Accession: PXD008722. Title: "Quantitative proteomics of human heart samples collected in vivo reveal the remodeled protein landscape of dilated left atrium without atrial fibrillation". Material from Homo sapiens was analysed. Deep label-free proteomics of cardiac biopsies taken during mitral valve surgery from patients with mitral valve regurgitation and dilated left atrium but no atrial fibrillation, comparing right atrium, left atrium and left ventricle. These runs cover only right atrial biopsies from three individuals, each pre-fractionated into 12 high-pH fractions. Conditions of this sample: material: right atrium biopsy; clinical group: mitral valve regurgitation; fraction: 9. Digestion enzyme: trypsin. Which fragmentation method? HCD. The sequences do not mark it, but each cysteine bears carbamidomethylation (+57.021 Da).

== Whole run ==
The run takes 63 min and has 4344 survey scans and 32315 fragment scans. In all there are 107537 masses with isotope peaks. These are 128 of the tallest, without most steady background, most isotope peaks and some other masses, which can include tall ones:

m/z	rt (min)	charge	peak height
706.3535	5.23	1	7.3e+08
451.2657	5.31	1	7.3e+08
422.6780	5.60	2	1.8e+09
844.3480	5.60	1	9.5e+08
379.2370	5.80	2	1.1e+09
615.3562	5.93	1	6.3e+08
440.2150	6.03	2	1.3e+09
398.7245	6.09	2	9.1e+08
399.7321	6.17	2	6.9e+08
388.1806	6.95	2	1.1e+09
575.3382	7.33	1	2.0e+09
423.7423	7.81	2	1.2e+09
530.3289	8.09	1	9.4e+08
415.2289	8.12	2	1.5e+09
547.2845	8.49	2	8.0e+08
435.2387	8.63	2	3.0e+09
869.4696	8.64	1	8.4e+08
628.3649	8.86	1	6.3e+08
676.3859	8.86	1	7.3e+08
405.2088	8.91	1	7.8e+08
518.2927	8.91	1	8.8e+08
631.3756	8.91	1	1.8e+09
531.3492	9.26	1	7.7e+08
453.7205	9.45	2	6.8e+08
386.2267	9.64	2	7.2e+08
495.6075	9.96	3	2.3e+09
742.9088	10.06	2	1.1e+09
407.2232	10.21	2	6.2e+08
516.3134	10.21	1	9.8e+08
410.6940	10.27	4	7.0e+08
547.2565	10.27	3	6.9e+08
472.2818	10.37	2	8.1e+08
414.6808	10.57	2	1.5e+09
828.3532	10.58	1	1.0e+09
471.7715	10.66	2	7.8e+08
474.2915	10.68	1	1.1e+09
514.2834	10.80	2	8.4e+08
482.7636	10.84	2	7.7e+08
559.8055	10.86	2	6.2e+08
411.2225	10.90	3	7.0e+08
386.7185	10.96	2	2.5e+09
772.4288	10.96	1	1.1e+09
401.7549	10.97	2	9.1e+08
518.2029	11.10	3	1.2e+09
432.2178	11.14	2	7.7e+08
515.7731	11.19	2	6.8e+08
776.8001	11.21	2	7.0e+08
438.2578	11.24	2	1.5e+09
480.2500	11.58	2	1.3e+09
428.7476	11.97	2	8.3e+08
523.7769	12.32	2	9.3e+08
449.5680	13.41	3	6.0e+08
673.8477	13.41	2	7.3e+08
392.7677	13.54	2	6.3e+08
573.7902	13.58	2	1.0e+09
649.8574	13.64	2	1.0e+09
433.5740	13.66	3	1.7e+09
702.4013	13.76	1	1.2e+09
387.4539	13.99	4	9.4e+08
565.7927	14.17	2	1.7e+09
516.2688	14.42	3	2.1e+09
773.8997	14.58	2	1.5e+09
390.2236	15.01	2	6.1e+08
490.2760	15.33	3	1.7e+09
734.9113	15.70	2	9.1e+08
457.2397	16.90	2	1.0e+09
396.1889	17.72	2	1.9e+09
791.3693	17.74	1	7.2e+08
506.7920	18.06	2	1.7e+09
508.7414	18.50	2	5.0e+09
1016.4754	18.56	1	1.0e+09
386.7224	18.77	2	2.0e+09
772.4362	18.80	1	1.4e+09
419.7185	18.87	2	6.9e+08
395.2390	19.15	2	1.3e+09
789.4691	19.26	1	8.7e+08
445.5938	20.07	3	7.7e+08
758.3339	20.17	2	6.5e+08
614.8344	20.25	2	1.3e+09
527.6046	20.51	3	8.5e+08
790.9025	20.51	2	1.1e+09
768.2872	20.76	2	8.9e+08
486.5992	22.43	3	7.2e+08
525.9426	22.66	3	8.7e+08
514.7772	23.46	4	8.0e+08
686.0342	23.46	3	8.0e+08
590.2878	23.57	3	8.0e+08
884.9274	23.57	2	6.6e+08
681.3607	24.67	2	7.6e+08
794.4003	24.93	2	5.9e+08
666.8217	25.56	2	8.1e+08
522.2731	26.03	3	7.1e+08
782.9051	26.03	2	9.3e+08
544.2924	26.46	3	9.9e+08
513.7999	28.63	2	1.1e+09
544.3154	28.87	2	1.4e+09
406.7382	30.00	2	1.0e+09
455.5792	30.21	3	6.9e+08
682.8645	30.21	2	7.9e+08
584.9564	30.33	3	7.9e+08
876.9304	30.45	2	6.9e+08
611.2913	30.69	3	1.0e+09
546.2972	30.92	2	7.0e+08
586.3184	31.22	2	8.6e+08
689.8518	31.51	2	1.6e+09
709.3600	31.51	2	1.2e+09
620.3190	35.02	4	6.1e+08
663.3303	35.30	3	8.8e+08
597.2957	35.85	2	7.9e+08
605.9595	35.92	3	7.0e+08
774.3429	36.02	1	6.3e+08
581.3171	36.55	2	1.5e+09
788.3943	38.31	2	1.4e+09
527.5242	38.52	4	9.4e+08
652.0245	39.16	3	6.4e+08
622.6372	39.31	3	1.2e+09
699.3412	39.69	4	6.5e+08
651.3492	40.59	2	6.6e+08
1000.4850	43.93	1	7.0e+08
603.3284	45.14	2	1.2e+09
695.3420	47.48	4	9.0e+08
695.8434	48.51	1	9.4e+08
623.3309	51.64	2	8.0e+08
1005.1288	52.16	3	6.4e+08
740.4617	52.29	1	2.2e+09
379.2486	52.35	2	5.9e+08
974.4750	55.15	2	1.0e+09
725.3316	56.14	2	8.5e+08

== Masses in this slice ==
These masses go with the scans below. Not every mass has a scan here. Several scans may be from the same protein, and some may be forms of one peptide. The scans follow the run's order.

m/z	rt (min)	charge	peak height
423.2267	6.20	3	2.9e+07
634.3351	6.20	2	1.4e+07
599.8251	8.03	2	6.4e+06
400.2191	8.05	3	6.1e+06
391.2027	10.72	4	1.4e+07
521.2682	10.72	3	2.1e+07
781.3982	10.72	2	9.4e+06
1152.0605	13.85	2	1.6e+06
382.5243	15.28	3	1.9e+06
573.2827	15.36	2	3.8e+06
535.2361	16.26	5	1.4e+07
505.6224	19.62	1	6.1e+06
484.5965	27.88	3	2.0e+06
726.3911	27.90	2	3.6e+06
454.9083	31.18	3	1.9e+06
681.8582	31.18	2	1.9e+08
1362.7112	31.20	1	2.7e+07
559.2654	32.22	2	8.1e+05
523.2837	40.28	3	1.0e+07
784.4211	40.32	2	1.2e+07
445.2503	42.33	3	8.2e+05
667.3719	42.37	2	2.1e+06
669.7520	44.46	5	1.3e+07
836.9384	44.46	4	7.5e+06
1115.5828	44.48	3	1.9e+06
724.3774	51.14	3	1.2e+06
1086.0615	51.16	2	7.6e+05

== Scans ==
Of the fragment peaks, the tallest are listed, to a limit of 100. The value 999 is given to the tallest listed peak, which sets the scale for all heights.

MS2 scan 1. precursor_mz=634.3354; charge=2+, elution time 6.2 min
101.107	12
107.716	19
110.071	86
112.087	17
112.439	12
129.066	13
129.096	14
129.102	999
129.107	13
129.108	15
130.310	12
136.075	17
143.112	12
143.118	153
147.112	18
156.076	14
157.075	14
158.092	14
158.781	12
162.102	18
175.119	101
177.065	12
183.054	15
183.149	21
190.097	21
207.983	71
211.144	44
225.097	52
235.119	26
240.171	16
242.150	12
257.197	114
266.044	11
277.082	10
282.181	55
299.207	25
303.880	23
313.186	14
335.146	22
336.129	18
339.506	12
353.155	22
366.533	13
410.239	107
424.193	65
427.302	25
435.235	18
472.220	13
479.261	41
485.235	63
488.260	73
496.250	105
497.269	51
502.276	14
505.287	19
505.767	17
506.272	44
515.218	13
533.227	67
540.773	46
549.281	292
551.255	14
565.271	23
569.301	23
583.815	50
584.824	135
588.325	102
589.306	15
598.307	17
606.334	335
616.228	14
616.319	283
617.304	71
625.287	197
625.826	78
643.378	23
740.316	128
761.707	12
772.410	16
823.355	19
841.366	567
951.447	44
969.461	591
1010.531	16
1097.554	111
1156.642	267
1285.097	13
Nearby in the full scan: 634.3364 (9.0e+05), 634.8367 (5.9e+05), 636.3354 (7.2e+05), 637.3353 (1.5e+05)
Peptide matches:
  GIKKTDEGTYR - confident
Marked peaks: y1 at 175.119, y4 at 496.250, y5 at 625.287, y6 at 740.316, y7 at 841.366, y8 at 969.461, y8^2 at 485.235, y9 at 1097.554, y9^2 at 549.281, b3 at 299.207, b4 at 427.302, b6 at 643.378, y1-NH3 at 158.092, y7-H2O at 823.355, y8-H2O at 951.447, y9-NH3^2 at 540.773, b3-NH3 at 282.181, b6-H2O^2 at 313.186, a2 at 143.118, p-NH3^2 at 625.826, internal KK at 257.197, K immonium at 101.107, R-NH3 immonium at 112.087, Y immonium at 136.075

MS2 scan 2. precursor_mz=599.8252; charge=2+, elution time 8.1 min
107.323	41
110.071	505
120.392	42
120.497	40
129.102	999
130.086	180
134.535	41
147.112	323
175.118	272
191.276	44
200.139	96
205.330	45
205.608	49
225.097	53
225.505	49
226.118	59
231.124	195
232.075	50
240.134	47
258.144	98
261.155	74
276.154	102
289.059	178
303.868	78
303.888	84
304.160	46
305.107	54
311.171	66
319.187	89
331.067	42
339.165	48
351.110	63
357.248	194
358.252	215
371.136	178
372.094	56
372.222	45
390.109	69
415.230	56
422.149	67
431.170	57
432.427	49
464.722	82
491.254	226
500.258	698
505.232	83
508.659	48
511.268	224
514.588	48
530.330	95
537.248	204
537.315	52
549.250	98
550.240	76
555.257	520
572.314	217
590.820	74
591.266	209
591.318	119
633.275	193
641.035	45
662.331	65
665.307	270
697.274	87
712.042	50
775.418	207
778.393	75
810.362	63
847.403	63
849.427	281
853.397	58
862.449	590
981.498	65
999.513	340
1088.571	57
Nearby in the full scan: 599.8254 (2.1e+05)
Peptide matches:
  AKHSLLSGEEK - confident
Marked peaks: y1 at 147.112, y2 at 276.154, y5 at 549.250, y6 at 662.331, y7 at 775.418, y8 at 862.449, y9 at 999.513, y9^2 at 500.258, b2 at 200.139, b5 at 537.315, y1-H2O at 129.102, y1-NH3 at 130.086, y2-H2O at 258.144, y9-H2O at 981.498, y9-H2O^2 at 491.254, b3-H2O at 319.187, p-H2O^2 at 590.820, H immonium at 110.071

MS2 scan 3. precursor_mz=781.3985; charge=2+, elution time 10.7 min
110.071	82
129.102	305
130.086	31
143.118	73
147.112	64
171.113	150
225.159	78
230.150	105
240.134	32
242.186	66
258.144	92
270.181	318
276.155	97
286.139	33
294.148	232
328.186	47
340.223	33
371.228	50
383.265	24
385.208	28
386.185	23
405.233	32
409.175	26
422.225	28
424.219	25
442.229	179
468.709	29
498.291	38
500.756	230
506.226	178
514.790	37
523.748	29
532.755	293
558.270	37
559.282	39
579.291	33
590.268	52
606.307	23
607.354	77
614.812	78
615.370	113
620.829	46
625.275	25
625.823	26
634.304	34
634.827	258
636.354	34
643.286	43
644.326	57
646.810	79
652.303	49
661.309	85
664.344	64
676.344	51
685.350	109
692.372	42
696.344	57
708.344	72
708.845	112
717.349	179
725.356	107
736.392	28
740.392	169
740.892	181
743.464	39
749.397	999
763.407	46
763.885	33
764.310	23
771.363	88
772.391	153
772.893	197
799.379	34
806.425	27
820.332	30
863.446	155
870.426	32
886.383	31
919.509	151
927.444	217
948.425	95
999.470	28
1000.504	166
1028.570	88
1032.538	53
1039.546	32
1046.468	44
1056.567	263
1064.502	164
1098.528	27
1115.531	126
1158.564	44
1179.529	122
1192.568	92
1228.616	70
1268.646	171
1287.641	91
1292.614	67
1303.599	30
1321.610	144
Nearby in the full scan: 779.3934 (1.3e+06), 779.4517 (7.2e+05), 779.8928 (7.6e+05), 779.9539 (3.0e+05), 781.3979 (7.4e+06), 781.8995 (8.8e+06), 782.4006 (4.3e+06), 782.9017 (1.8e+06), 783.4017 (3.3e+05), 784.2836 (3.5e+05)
Peptide matches:
  GLVLDHGARHPDM(+15.99)K - confident
Marked peaks: y1 at 147.112, y2 at 294.148, y3 at 409.175, y4 at 506.226, y5 at 643.286, y6 at 799.379, y7 at 870.426, y8 at 927.444, y9 at 1064.502, y9^2 at 532.755, y10 at 1179.529, y10^2 at 590.268, y11 at 1292.614, y11^2 at 646.810, y12^2 at 696.344, b2 at 171.113, b3 at 270.181, b4 at 383.265, b5 at 498.291, b7 at 692.372, b8 at 763.407, b9 at 919.509, b10 at 1056.567, b12 at 1268.646, b12^2 at 634.827, b13^2 at 708.344, y1-H2O at 129.102, y1-NH3 at 130.086, y2-CH4SO at 230.150, y4-CH4SO at 442.229, y5-CH4SO at 579.291, y5-H2O at 625.275, y7-CH4SO at 806.425, y8-CH4SO at 863.446, y9-CH4SO at 1000.504, y9-CH4SO^2 at 500.756, y9-H2O^2 at 523.748, y10-CH4SO at 1115.531, y10-CH4SO^2 at 558.270, y11-CH4SO at 1228.616, y11-CH4SO^2 at 614.812, y12-CH4SO^2 at 664.344, b10-NH3 at 1039.546, b12-H2O^2 at 625.823, a2 at 143.118, a3 at 242.186, a10 at 1028.570, p-CH4SO^2 at 749.397, p-H2O^2 at 772.391, internal VLD at 328.186, internal HGAR at 422.225, H immonium at 110.071, b13^2 iso1 at 708.845, p-H2O^2 iso1 at 772.893

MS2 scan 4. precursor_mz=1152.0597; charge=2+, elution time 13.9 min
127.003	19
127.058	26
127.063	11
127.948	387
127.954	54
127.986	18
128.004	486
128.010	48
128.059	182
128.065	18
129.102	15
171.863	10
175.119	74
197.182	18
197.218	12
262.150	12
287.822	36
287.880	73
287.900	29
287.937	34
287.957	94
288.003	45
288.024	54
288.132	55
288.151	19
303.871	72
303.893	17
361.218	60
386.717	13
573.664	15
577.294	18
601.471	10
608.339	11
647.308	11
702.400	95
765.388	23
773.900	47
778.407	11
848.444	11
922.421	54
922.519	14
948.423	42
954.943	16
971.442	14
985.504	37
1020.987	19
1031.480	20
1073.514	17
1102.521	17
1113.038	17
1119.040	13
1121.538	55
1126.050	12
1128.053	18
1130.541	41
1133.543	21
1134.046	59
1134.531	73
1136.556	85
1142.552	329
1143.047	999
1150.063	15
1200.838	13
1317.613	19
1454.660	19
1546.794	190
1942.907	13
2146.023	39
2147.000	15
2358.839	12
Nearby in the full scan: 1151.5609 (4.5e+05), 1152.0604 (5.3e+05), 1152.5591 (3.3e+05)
Peptide matches:
  RASASSSQQQASQHALSSEVSR isolated at M+1 - fairly confident
Marked peaks: y1 at 175.119, y2 at 262.150, y3 at 361.218, y5 at 577.294, y8 at 848.444, y9 at 985.504, y21 at 2146.023, y21^2 at 1073.514, b7 at 647.308, b10 at 1031.480, b11 at 1102.521, b13 at 1317.613, b14 at 1454.660, b19^2 at 971.442, b20^2 at 1020.987, p-H2O^2 at 1142.552, p-NH3^2 at 1143.047

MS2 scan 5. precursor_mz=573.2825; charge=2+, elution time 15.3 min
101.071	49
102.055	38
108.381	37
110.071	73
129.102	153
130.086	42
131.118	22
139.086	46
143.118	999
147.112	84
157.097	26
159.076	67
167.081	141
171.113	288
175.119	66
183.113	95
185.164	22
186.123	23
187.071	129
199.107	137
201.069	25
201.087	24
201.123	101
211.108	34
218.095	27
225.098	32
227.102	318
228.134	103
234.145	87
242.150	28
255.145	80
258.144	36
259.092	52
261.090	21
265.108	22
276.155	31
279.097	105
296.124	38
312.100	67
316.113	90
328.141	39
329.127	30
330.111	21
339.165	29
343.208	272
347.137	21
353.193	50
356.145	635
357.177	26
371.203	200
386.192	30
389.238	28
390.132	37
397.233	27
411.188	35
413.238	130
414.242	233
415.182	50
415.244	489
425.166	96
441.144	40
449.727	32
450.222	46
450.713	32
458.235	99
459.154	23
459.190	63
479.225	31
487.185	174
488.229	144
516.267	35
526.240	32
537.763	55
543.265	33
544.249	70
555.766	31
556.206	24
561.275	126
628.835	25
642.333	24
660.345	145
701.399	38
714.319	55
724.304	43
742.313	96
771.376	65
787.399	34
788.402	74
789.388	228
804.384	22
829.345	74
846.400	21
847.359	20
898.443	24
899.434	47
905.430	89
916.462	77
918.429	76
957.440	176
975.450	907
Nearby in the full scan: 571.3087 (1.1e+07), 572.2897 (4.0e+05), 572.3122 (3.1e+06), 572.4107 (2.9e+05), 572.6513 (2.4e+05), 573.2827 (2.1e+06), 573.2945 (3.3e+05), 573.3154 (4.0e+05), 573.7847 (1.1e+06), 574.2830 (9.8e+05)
Peptide matches:
  AVGEEVW(+3.99)HSK - fairly confident
Marked peaks: y1 at 147.112, y2 at 234.145, y3 at 371.203, y4 at 561.275, y5 at 660.345, y6 at 789.388, y7 at 918.429, y8 at 975.450, y8^2 at 488.229, y9^2 at 537.763, b2 at 171.113, b3 at 228.134, b4 at 357.177, y1-H2O at 129.102, y1-NH3 at 130.086, y3-H2O at 353.193, y4-H2O at 543.265, y4-NH3 at 544.249, y5-H2O at 642.333, y6-H2O at 771.376, y6-H2O^2 at 386.192, y7-H2O^2 at 450.713, y8-H2O at 957.440, y8-H2O^2 at 479.225, b4-H2O at 339.165, a2 at 143.118, internal VG at 157.097, internal GE-CO at 159.076, internal GE at 187.071, internal HS at 225.098, internal EE at 259.092, internal GEE at 316.113, internal W(+3.99)H at 328.141, internal VGEE at 415.182, E immonium at 102.055, H immonium at 110.071

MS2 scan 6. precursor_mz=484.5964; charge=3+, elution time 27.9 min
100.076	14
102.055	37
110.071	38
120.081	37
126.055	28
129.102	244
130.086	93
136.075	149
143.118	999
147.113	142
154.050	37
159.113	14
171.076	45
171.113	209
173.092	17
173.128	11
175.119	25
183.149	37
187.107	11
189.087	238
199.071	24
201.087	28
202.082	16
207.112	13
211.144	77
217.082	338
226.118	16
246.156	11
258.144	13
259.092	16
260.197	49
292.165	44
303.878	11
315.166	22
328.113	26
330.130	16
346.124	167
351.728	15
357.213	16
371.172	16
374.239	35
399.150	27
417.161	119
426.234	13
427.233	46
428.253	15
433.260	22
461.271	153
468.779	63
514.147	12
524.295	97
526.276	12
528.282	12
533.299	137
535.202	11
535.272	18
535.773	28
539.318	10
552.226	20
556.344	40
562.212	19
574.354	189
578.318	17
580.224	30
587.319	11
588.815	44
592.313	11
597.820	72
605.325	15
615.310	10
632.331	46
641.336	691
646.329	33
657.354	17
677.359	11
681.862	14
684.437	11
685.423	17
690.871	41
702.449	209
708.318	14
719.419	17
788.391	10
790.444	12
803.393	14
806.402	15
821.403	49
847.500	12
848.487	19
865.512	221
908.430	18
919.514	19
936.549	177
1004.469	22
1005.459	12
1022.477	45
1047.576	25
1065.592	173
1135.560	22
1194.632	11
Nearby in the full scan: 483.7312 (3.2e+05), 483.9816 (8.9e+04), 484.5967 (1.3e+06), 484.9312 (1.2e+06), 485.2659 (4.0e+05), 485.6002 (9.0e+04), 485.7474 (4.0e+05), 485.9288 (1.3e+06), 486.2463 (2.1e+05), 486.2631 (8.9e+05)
Peptide matches:
  AVSEEAYKISNLK - confident
Marked peaks: y1 at 147.113, y2 at 260.197, y3 at 374.239, y4 at 461.271, y5 at 574.354, y6 at 702.449, y6^2 at 351.728, y7 at 865.512, y7^2 at 433.260, y8 at 936.549, y8^2 at 468.779, y9 at 1065.592, y9^2 at 533.299, y10 at 1194.632, y10^2 at 597.820, y11^2 at 641.336, y12^2 at 690.871, b2 at 171.113, b3 at 258.144, y1-H2O at 129.102, y1-NH3 at 130.086, y3-NH3 at 357.213, y5-H2O at 556.344, y6-H2O at 684.437, y6-NH3 at 685.423, y7-H2O at 847.500, y7-NH3 at 848.487, y8-NH3 at 919.514, y9-H2O at 1047.576, y9-H2O^2 at 524.295, y10-H2O^2 at 588.815, y11-H2O^2 at 632.331, y12-H2O^2 at 681.862, a2 at 143.118, internal VS-CO at 159.113, internal EA-CO at 173.092, internal VS at 187.107, internal SE-CO at 189.087, internal SE-H2O at 199.071, internal EA at 201.087, internal SN at 202.082, internal SE at 217.082, internal EE at 259.092, internal YK at 292.165, internal ISN at 315.166, internal SEE-H2O at 328.113, internal EEA at 330.130, internal SEE at 346.124, internal SEEA at 417.161, internal ISNL at 428.253, E immonium at 102.055, Y immonium at 136.075

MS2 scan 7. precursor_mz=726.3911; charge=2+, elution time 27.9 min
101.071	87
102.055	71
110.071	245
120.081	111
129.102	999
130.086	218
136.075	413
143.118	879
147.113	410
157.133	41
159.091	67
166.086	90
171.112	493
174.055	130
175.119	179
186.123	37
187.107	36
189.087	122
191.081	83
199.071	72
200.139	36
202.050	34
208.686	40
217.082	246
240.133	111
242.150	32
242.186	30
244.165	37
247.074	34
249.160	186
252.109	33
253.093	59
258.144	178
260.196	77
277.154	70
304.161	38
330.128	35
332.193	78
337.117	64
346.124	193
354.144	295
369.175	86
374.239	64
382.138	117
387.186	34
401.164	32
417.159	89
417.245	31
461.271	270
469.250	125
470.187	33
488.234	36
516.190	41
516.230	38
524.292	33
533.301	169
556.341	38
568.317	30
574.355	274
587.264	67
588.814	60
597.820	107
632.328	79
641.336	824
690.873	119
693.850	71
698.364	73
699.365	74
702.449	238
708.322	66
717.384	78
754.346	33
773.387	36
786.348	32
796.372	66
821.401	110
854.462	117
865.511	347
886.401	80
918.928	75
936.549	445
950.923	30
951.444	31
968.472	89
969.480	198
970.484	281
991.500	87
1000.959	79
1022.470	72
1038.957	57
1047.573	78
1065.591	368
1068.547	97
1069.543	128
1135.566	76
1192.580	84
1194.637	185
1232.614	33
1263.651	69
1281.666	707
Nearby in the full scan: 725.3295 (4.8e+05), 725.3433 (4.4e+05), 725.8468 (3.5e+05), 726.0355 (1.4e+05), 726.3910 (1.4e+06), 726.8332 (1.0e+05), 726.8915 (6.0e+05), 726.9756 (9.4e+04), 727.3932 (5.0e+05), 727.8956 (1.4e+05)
Same neutral mass as scan 6, at another charge and at about the same time. The peaks in common include that scan's y7, y8, y9, y9^2, y10, y10^2, y11^2 and y12^2.
Peptide matches:
  AVSEEAYKISNLK - confident
Marked peaks: y1 at 147.113, y2 at 260.196, y3 at 374.239, y4 at 461.271, y5 at 574.355, y6 at 702.449, y7 at 865.511, y8 at 936.549, y9 at 1065.591, y9^2 at 533.301, y10 at 1194.637, y10^2 at 597.820, y11 at 1281.666, y11^2 at 641.336, y12^2 at 690.873, b2 at 171.112, b3 at 258.144, b4 at 387.186, b5 at 516.230, b6 at 587.264, b9 at 991.500, b11 at 1192.580, y1-H2O at 129.102, y1-NH3 at 130.086, y2-H2O at 242.186, y5-H2O at 556.341, y9-H2O at 1047.573, y9-H2O^2 at 524.292, y10-H2O^2 at 588.814, y11-H2O at 1263.651, y11-H2O^2 at 632.328, b3-H2O at 240.133, b4-H2O at 369.175, a2 at 143.118, a5 at 488.234, p-H2O^2 at 717.384, internal VS at 187.107, internal SE-CO at 189.087, internal SE-H2O at 199.071, internal SE at 217.082, internal EEA at 330.128, internal SEE at 346.124, internal SEEA at 417.159, E immonium at 102.055, Y immonium at 136.075

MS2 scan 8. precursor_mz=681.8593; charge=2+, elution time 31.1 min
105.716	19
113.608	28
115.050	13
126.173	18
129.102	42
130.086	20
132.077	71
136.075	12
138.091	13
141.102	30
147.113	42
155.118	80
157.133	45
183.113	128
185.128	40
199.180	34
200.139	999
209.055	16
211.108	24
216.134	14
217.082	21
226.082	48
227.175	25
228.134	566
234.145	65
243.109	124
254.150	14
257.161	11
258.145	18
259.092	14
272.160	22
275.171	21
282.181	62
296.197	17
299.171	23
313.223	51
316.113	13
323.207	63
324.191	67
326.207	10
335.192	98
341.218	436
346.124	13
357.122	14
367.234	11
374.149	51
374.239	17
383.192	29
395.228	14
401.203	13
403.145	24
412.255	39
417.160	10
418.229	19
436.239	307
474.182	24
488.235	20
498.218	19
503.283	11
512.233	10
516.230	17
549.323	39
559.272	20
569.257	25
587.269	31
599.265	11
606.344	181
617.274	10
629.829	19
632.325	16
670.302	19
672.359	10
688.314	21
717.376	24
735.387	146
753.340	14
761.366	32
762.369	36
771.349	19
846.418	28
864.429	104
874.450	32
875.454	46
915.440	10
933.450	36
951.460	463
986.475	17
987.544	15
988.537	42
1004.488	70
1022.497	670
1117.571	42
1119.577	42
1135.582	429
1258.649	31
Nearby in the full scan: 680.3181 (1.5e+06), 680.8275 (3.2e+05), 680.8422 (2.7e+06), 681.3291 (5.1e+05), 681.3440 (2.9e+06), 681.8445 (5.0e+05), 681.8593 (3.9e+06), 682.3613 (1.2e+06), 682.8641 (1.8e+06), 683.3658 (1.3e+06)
Peptide matches:
  NLLASEEGITTSK - confident
Marked peaks: y1 at 147.113, y2 at 234.145, y3 at 335.192, y4 at 436.239, y5 at 549.323, y6 at 606.344, y7 at 735.387, y8 at 864.429, y9 at 951.460, y10 at 1022.497, y11 at 1135.582, b2 at 228.134, b3 at 341.218, b4 at 412.255, y1-H2O at 129.102, y1-NH3 at 130.086, y2-H2O at 216.134, y4-H2O at 418.229, y7-H2O at 717.376, y8-H2O at 846.418, y9-H2O at 933.450, y10-H2O at 1004.488, y11-H2O at 1117.571, b2-NH3 at 211.108, b3-H2O at 323.207, b3-NH3 at 324.191, b4-NH3 at 395.228, a2 at 200.139, a3 at 313.223, internal LA-CO at 157.133, internal LA at 185.128, internal LL-CO at 199.180, internal SE at 217.082, internal LL at 227.175, internal LAS-H2O at 254.150, internal EE at 259.092, internal LAS at 272.160, internal EEG at 316.113, internal SEE at 346.124, internal LASE at 401.203, internal SEEG at 403.145, internal ASEE at 417.160

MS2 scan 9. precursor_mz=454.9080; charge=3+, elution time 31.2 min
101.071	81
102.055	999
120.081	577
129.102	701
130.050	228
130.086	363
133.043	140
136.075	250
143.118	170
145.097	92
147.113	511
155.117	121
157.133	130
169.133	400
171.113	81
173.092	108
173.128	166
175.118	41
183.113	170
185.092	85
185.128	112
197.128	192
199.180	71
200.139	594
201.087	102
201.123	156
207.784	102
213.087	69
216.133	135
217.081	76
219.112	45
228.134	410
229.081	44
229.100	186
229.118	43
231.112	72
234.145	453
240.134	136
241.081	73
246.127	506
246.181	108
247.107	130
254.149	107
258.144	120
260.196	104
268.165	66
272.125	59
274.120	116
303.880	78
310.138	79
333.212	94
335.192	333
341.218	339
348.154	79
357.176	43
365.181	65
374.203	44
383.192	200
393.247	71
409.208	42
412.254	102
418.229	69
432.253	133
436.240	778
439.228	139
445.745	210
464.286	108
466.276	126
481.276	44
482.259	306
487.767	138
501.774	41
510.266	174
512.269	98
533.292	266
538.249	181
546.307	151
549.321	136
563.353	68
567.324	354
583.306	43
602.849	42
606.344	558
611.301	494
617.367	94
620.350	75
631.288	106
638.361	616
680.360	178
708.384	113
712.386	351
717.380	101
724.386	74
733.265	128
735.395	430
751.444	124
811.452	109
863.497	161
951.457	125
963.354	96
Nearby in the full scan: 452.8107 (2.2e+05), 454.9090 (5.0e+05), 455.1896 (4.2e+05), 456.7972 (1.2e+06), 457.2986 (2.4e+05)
The same neutral mass as scan 8, in a different charge state and at about the same time. Recurring here: that scan's b4, y1, y2, y3, y4, y5, y6 and y9.
Peptide matches:
  NLLASEEGITTSK - confident
Marked peaks: y1 at 147.113, y2 at 234.145, y3 at 335.192, y4 at 436.240, y5 at 549.321, y6 at 606.344, y9 at 951.457, b2 at 228.134, b3 at 341.218, b4 at 412.254, y1-H2O at 129.102, y1-NH3 at 130.086, y2-H2O at 216.133, y4-H2O at 418.229, y7-H2O at 717.380, b5-H2O at 481.276, b5-NH3 at 482.259, b6-NH3 at 611.301, a2 at 200.139, E immonium at 102.055

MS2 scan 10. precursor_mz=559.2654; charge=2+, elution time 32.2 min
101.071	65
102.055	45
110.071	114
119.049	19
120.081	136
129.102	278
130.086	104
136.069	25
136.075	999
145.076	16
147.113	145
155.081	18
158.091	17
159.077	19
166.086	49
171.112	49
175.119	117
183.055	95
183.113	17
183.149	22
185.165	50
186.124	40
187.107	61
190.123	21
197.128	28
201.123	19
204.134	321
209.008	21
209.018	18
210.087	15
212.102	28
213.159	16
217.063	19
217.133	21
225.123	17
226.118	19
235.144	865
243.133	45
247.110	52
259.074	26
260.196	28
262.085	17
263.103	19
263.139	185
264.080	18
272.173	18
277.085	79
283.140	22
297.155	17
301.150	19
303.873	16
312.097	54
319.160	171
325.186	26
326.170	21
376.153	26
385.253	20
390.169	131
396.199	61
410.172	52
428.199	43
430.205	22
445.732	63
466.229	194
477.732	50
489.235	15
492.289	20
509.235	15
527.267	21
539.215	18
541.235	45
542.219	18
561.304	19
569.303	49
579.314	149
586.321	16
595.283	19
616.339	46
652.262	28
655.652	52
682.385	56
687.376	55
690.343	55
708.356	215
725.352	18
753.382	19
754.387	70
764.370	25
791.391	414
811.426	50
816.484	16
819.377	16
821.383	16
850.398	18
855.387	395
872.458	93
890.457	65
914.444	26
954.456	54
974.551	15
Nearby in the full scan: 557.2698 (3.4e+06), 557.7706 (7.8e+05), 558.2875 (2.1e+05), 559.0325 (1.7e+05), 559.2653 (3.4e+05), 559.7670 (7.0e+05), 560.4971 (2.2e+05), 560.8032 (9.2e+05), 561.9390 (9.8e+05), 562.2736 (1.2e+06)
Peptide matches:
  YVM(+15.99)ELFDGK - confident
Marked peaks: y1 at 147.113, y2 at 204.134, y3 at 319.160, y4 at 466.229, y5 at 579.314, y6 at 708.356, y7 at 855.387, y7^2 at 428.199, y8 at 954.456, y8^2 at 477.732, b2 at 263.139, b3 at 410.172, b4 at 539.215, y1-H2O at 129.102, y1-NH3 at 130.086, y2-H2O at 186.124, y2-NH3 at 187.107, y3-H2O at 301.150, y5-H2O at 561.304, y6-H2O at 690.343, y7-CH4SO at 791.391, y7-CH4SO^2 at 396.199, y8-CH4SO at 890.457, y8-CH4SO^2 at 445.732, b7-CH4SO at 850.398, a2 at 235.144, p-CH4SO^2 at 527.267, internal EL-H2O at 225.123, internal EL at 243.133, internal VM(+15.99) at 247.110, internal M(+15.99)E-H2O at 259.074, internal FD at 263.103, internal M(+15.99)E at 277.085, internal VM(+15.99)E at 376.153, internal M(+15.99)EL at 390.169, internal VM(+15.99)EL at 489.235, E immonium at 102.055, F immonium at 120.081, Y immonium at 136.075

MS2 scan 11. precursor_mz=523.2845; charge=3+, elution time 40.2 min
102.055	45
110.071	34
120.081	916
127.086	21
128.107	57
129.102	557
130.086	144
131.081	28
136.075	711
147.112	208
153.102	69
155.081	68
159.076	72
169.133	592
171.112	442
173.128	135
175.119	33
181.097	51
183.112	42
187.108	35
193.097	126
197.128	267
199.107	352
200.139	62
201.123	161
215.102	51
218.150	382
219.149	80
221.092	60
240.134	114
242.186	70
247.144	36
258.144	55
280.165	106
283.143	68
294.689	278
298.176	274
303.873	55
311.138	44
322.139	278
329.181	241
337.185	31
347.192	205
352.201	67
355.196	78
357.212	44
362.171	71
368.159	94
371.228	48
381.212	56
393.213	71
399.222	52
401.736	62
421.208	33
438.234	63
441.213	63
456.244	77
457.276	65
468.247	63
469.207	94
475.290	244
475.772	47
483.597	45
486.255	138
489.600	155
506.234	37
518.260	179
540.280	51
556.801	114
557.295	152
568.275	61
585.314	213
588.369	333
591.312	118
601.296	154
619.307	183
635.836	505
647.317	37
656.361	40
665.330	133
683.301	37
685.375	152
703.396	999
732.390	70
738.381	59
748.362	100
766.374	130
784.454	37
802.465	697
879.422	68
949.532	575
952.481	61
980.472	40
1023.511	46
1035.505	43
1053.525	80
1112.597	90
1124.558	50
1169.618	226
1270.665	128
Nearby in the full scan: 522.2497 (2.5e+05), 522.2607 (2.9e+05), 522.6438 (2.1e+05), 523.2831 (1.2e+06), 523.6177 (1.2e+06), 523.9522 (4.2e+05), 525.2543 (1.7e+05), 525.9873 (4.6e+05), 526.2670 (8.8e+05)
Peptide matches:
  TPVTGYFVDLKEAK - confident
Marked peaks: y1 at 147.112, y2 at 218.150, y3 at 347.192, y4 at 475.290, y5 at 588.369, y5^2 at 294.689, y6 at 703.396, y6^2 at 352.201, y7 at 802.465, y7^2 at 401.736, y8 at 949.532, y9 at 1112.597, y9^2 at 556.801, y10 at 1169.618, y10^2 at 585.314, y11 at 1270.665, y11^2 at 635.836, y12^2 at 685.375, y13^3 at 489.600, b2 at 199.107, b3 at 298.176, b4 at 399.222, b5 at 456.244, b6 at 619.307, b7 at 766.374, b9 at 980.472, y1-H2O at 129.102, y1-NH3 at 130.086, y2-H2O at 200.139, y2-NH3 at 201.123, y3-H2O at 329.181, y4-H2O at 457.276, y7-H2O at 784.454, b2-H2O at 181.097, b3-H2O at 280.165, b4-H2O at 381.212, b5-H2O at 438.234, b6-H2O at 601.296, b7-H2O at 748.362, a2 at 171.112, a4 at 371.228, a6 at 591.312, a7 at 738.381, a9 at 952.481, internal TG-CO at 131.081, internal TG at 159.076, internal PV-CO at 169.133, internal VD-CO at 187.108, internal GY-CO at 193.097, internal PV at 197.128, internal VD at 215.102, internal FV-CO at 219.149, internal GY at 221.092, internal KE-H2O at 240.134, internal LK at 242.186, internal FV at 247.144, internal KE at 258.144, internal YF-CO at 283.143, internal YF at 311.138, internal TGY at 322.139, internal PVTG at 355.196, internal DLK at 357.212, internal FVD at 362.171, internal GYF at 368.159, internal VTGY at 421.208, internal TGYF at 469.207, internal DLKE at 486.255, internal PVTGY at 518.260, internal PVTGYF at 665.330, E immonium at 102.055, F immonium at 120.081, Y immonium at 136.075

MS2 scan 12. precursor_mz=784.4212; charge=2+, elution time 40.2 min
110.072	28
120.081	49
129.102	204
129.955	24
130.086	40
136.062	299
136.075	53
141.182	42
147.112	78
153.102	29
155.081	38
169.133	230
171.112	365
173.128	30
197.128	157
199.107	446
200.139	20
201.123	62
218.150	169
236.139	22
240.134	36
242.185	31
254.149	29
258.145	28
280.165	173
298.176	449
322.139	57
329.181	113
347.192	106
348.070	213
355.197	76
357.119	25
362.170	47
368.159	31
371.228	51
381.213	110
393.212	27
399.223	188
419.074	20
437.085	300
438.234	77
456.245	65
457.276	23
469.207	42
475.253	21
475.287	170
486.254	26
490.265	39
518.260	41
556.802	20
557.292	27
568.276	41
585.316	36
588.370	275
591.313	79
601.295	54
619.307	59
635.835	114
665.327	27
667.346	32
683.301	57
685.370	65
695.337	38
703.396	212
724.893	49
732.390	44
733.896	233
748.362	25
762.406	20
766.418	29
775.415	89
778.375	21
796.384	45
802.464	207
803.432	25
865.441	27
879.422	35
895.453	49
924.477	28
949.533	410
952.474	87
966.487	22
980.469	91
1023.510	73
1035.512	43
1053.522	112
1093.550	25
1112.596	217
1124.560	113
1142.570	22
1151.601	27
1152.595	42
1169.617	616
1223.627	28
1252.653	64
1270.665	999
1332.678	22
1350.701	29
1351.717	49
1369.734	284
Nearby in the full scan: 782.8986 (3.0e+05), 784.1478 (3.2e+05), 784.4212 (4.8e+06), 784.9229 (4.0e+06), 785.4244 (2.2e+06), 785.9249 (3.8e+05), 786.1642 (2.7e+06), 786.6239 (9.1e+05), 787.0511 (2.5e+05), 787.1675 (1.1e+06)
The same neutral mass as scan 11, in a different charge state and at about the same time. The peaks in common include that scan's y8, y9, y9^2, y10, y10^2, y11, y11^2 and y12^2.
Peptide matches:
  TPVTGYFVDLKEAK - confident
Marked peaks: y1 at 147.112, y2 at 218.150, y3 at 347.192, y4 at 475.287, y5 at 588.370, y6 at 703.396, y7 at 802.464, y8 at 949.533, y9 at 1112.596, y9^2 at 556.802, y10 at 1169.617, y10^2 at 585.316, y11 at 1270.665, y11^2 at 635.835, y12 at 1369.734, y12^2 at 685.370, y13^2 at 733.896, b2 at 199.107, b3 at 298.176, b4 at 399.223, b5 at 456.245, b6 at 619.307, b8 at 865.441, b9 at 980.469, b10 at 1093.550, b12 at 1350.701, y1-H2O at 129.102, y1-NH3 at 130.086, y2-H2O at 200.139, y2-NH3 at 201.123, y3-H2O at 329.181, y4-H2O at 457.276, y10-H2O at 1151.601, y10-NH3 at 1152.595, y11-H2O at 1252.653, y12-H2O at 1351.717, y13-H2O^2 at 724.893, b3-H2O at 280.165, b4-H2O at 381.213, b5-H2O at 438.234, b6-H2O at 601.295, b7-H2O at 748.362, b12-H2O at 1332.678, a2 at 171.112, a4 at 371.228, a6 at 591.313, a9 at 952.474, p-H2O^2 at 775.415, internal PV-CO at 169.133, internal PV at 197.128, internal KE-H2O at 240.134, internal LK at 242.185, internal KE at 258.145, internal TGY at 322.139, internal PVTG at 355.197, internal FVD at 362.170, internal GYF at 368.159, internal TGYF at 469.207, internal FVDL at 475.253, internal DLKE at 486.254, internal PVTGY at 518.260, internal PVTGYF at 665.327, F immonium at 120.081, Y immonium at 136.075

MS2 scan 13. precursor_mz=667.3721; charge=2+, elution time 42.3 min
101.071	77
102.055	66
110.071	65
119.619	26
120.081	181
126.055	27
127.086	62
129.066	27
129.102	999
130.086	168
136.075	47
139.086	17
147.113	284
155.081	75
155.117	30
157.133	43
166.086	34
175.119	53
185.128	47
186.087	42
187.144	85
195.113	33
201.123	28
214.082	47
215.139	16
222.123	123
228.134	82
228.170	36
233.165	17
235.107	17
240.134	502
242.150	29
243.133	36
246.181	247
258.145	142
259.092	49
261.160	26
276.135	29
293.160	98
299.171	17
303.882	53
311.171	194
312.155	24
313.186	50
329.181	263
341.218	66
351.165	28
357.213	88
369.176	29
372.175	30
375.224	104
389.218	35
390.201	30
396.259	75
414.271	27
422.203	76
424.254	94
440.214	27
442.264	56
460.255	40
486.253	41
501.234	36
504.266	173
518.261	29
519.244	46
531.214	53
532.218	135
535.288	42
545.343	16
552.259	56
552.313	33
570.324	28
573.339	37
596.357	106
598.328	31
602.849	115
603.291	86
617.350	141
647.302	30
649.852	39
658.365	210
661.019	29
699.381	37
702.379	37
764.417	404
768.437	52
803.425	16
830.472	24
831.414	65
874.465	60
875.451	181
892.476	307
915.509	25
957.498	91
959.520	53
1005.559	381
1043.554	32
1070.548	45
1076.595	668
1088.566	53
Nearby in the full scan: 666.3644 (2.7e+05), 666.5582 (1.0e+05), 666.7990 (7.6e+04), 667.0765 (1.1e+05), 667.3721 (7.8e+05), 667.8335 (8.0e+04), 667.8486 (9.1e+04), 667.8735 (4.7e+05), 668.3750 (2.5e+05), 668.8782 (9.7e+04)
Peptide matches:
  EKALQFLEEVK - confident
Marked peaks: y1 at 147.113, y2 at 246.181, y3 at 375.224, y4 at 504.266, y5 at 617.350, y6 at 764.417, y7 at 892.476, y8 at 1005.559, y9 at 1076.595, y10^2 at 602.849, b2 at 258.145, b3 at 329.181, b4 at 442.264, b5 at 570.324, b7 at 830.472, b8 at 959.520, b9 at 1088.566, y1-H2O at 129.102, y1-NH3 at 130.086, y2-H2O at 228.170, y3-H2O at 357.213, y4-H2O at 486.253, y7-H2O at 874.465, y7-NH3 at 875.451, b2-H2O at 240.134, b3-H2O at 311.171, b3-NH3 at 312.155, b4-H2O at 424.254, b5-H2O at 552.313, b6-H2O at 699.381, b9-H2O at 1070.548, a1 at 102.055, a4 at 414.271, p-H2O^2 at 658.365, internal AL-CO at 157.133, internal AL at 185.128, internal LE-CO at 215.139, internal FL-CO at 233.165, internal LQ at 242.150, internal LE at 243.133, internal EE at 259.092, internal FL at 261.160, internal QF at 276.135, internal ALQ at 313.186, internal LEE at 372.175, internal LQF at 389.218, internal FLE at 390.201, internal ALQF at 460.255, internal QFLE at 518.261, internal FLEE at 519.244, Q immonium at 101.071, F immonium at 120.081

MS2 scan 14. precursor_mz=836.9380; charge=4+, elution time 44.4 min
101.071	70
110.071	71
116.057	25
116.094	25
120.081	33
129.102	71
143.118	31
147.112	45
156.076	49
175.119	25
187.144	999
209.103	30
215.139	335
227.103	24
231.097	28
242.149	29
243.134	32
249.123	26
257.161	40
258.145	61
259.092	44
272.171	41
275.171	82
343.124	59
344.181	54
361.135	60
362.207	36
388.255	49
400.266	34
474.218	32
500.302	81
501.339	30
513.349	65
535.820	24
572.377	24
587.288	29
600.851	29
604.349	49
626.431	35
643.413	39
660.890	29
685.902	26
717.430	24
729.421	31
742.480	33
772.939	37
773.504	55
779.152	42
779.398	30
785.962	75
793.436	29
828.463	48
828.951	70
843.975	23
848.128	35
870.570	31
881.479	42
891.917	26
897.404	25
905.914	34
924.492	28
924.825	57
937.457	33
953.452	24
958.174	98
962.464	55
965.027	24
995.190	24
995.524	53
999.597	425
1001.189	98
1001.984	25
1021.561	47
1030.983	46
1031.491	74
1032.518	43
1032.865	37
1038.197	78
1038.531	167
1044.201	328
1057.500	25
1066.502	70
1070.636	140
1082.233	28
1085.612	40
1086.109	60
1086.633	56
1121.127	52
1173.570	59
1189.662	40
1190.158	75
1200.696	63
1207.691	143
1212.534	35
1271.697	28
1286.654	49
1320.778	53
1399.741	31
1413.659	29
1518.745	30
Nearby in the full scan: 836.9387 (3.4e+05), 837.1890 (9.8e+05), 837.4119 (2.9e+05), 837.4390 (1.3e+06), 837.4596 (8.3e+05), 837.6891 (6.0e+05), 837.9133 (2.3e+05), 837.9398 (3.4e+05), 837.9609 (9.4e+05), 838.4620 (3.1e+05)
Peptide matches:
  TLEETETYHAKLNEDHLLHAPEFIIKPR - confident
Marked peaks: y1 at 175.119, y2 at 272.171, y3 at 400.266, y4 at 513.349, y5 at 626.431, y6 at 773.504, y8 at 999.597, y8^2 at 500.302, y9 at 1070.636, y9^2 at 535.820, y10 at 1207.691, y10^2 at 604.349, y11 at 1320.778, y11^2 at 660.890, y12^2 at 717.430, y13^2 at 785.962, y16^2 at 965.027, y17^2 at 1021.561, y18^2 at 1085.612, y19^2 at 1121.127, y20^2 at 1189.662, y20^3 at 793.436, y22^3 at 881.479, y23^3 at 924.492, y24^3 at 958.174, y25^3 at 1001.189, y26^3 at 1044.201, b2 at 215.139, b3 at 344.181, b20^2 at 1173.570, a2 at 187.144, internal HA at 209.103, internal PE at 227.103, internal ET at 231.097, internal LE at 243.134, internal EE at 259.092, H immonium at 110.071, F immonium at 120.081, y23^3 iso1 at 924.825, y18^2 iso1 at 1086.109, y20^2 iso1 at 1190.158

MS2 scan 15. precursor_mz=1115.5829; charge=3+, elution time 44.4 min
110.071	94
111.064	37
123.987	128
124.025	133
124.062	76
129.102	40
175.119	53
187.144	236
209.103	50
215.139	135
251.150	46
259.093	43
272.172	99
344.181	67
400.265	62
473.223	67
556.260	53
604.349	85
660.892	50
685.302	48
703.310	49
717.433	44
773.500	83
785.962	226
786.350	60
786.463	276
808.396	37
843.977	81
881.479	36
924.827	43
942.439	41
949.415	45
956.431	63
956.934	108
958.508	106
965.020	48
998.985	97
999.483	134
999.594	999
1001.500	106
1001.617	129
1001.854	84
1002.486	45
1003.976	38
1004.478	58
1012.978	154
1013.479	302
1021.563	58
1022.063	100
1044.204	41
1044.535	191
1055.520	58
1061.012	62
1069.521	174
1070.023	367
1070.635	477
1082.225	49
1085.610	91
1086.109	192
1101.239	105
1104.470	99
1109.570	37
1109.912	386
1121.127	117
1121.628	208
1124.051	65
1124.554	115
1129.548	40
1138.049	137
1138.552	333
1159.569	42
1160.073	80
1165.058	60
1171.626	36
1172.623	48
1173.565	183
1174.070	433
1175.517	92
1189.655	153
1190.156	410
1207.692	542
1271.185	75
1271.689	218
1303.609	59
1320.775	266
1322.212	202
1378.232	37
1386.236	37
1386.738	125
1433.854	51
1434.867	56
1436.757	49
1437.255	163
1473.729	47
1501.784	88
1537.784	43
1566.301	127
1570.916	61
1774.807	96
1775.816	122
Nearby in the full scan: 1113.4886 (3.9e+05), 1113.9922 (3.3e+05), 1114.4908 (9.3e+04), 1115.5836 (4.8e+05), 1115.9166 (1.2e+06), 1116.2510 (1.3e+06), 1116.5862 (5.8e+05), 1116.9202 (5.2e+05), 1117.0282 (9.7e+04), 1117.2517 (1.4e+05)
The same neutral mass as scan 14, in a different charge state and at about the same time. The peaks in common include that scan's y12^2, y13^2, y16^2, y17^2, y18^2, y19^2, y20^2 and y26^3.
Peptide matches:
  TLEETETYHAKLNEDHLLHAPEFIIKPR - confident
Marked peaks: y1 at 175.119, y2 at 272.172, y3 at 400.265, y6 at 773.500, y8 at 999.594, y9 at 1070.635, y10 at 1207.692, y10^2 at 604.349, y11 at 1320.775, y11^2 at 660.892, y12 at 1433.854, y12^2 at 717.433, y13 at 1570.916, y13^2 at 785.962, y16^2 at 965.020, y17^2 at 1021.563, y18^2 at 1085.610, y19^2 at 1121.127, y20^2 at 1189.655, y21^2 at 1271.185, y23^2 at 1386.236, y24^2 at 1436.757, y26^3 at 1044.204, b2 at 215.139, b3 at 344.181, b4 at 473.223, b6 at 703.310, b9 at 1104.470, b10 at 1175.517, b11 at 1303.609, b15 at 1774.807, b16^2 at 956.431, b17^2 at 1012.978, b18^2 at 1069.521, b19^2 at 1138.049, b20^2 at 1173.565, b5-H2O at 556.260, b6-H2O at 685.302, b7-H2O at 786.350, b8-H2O at 949.415, b17-H2O^2 at 1003.976, b18-NH3^2 at 1061.012, b19-NH3^2 at 1129.548, b20-NH3^2 at 1165.058, a2 at 187.144, p-H2O^3 at 1109.570, p-NH3^3 at 1109.912, internal HA at 209.103, internal HL at 251.150, internal EE at 259.093, H immonium at 110.071, y13^2 iso1 at 786.463, b16^2 iso1 at 956.934, b17-H2O^2 iso1 at 1004.478, b17^2 iso1 at 1013.479, y17^2 iso1 at 1022.063, b18^2 iso1 at 1070.023, y18^2 iso1 at 1086.109, y19^2 iso1 at 1121.628, b19^2 iso1 at 1138.552, b20^2 iso1 at 1174.070, y20^2 iso1 at 1190.156, y21^2 iso1 at 1271.689, y12 iso1 at 1434.867, y24^2 iso1 at 1437.255, b15 iso1 at 1775.816

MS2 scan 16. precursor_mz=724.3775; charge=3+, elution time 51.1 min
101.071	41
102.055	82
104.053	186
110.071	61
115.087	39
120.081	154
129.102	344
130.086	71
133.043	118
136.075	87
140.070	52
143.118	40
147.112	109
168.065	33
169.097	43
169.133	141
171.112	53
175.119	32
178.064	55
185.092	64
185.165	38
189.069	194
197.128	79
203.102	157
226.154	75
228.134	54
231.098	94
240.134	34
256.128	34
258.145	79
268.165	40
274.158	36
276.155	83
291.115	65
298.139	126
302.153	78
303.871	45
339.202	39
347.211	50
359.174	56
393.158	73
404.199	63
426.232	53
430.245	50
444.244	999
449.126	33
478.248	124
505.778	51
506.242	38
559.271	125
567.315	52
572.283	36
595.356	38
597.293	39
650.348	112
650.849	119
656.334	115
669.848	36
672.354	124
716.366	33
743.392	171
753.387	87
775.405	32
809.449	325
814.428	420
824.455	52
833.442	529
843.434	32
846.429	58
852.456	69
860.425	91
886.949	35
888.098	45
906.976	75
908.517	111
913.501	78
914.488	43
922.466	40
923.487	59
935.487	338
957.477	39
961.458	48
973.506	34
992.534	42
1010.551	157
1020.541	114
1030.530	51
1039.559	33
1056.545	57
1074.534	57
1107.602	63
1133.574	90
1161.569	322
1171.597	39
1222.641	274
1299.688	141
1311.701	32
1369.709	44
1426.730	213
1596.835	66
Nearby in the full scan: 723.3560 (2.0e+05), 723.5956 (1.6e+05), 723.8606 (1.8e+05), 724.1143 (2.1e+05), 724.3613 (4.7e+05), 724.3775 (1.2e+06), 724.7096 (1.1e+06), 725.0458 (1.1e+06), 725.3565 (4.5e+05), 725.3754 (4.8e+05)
Peptide matches:
  MGIGFPSRVSEPVAALDPAEK - confident
Marked peaks: y1 at 147.112, y2 at 276.155, y4 at 444.244, y5 at 559.271, y6 at 672.354, y7 at 743.392, y8 at 814.428, y9 at 913.501, y10 at 1010.551, y10^2 at 505.778, y16^2 at 833.442, y17^2 at 906.976, y18^2 at 935.487, y20^2 at 1020.541, b2 at 189.069, b3 at 302.153, b4 at 359.174, b5 at 506.242, b8 at 846.429, b11 at 1161.569, y1-H2O at 129.102, y1-NH3 at 130.086, y2-H2O at 258.145, y4-H2O at 426.232, y10-H2O at 992.534, b11-H2O^2 at 572.283, a3 at 274.158, a5 at 478.248, a11 at 1133.574, internal GI-CO at 143.118, internal PA at 169.097, internal PV-CO at 169.133, internal GI at 171.112, internal PS at 185.092, internal PV at 197.128, internal GIG at 228.134, internal PVA at 268.165, internal PAE at 298.139, internal PVAA at 339.202, internal PVAALD at 567.315, internal PSRVSE at 656.334, E immonium at 102.055, M immonium at 104.053, F immonium at 120.081

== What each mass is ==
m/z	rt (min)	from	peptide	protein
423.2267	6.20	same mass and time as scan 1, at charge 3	GIKKTDEGTYR	NCAM1
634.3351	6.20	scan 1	GIKKTDEGTYR	NCAM1
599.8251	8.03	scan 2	AKHSLLSGEEK	MYOM1
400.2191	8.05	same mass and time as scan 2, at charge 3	AKHSLLSGEEK	MYOM1
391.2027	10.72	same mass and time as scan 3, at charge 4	GLVLDHGARHPDM(+15.99)K	CCT6A (or a close relative)
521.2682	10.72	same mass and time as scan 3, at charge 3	GLVLDHGARHPDM(+15.99)K	CCT6A (or a close relative)
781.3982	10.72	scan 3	GLVLDHGARHPDM(+15.99)K	CCT6A (or a close relative)
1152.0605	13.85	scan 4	RASASSSQQQASQHALSSEVSR isolated at M+1	MYOM1
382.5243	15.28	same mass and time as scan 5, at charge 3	AVGEEVW(+3.99)HSK	NCAM1
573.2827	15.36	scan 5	AVGEEVW(+3.99)HSK	NCAM1
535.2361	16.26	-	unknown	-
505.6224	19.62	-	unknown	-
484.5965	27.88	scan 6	AVSEEAYKISNLK	MYOM1
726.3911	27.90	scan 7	AVSEEAYKISNLK	MYOM1
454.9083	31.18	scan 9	NLLASEEGITTSK	MYOM1
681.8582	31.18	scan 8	NLLASEEGITTSK	MYOM1
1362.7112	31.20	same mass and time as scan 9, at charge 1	NLLASEEGITTSK	MYOM1
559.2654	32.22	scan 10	YVM(+15.99)ELFDGK	MYOM1
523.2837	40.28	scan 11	TPVTGYFVDLKEAK	MYOM1
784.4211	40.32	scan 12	TPVTGYFVDLKEAK	MYOM1
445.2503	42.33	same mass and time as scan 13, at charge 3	EKALQFLEEVK	CCT6A
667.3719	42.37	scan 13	EKALQFLEEVK	CCT6A
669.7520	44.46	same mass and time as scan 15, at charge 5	TLEETETYHAKLNEDHLLHAPEFIIKPR	MYOM1
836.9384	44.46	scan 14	TLEETETYHAKLNEDHLLHAPEFIIKPR	MYOM1
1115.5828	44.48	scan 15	TLEETETYHAKLNEDHLLHAPEFIIKPR	MYOM1
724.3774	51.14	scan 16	MGIGFPSRVSEPVAALDPAEK	MYOM1
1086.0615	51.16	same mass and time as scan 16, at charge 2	MGIGFPSRVSEPVAALDPAEK	MYOM1

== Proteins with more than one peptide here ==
- Scans 1 and 5: 2 peptides of Neural cell adhesion molecule 1 (NCAM1, P13591). These scans cover residues 178-188 and 549-558 of its 858 residues.
- Scans 2, 4, 6, 7, 8, 9, 10, 11, 12, 14, 15 and 16: 8 peptides of Myomesin-1 (MYOM1, P52179). These scans cover residues 63-84, 119-129, 170-182, 257-284, 590-610, 990-1002, 1068-1081 and 1529-1537 of its 1685 residues.
- Scans 3 and 13: 2 peptides of T-complex protein 1 subunit zeta (CCT6A, P40227). These scans cover residues 128-138 and 209-222 of its 531 residues. 1 of the peptides could also come from a close relative.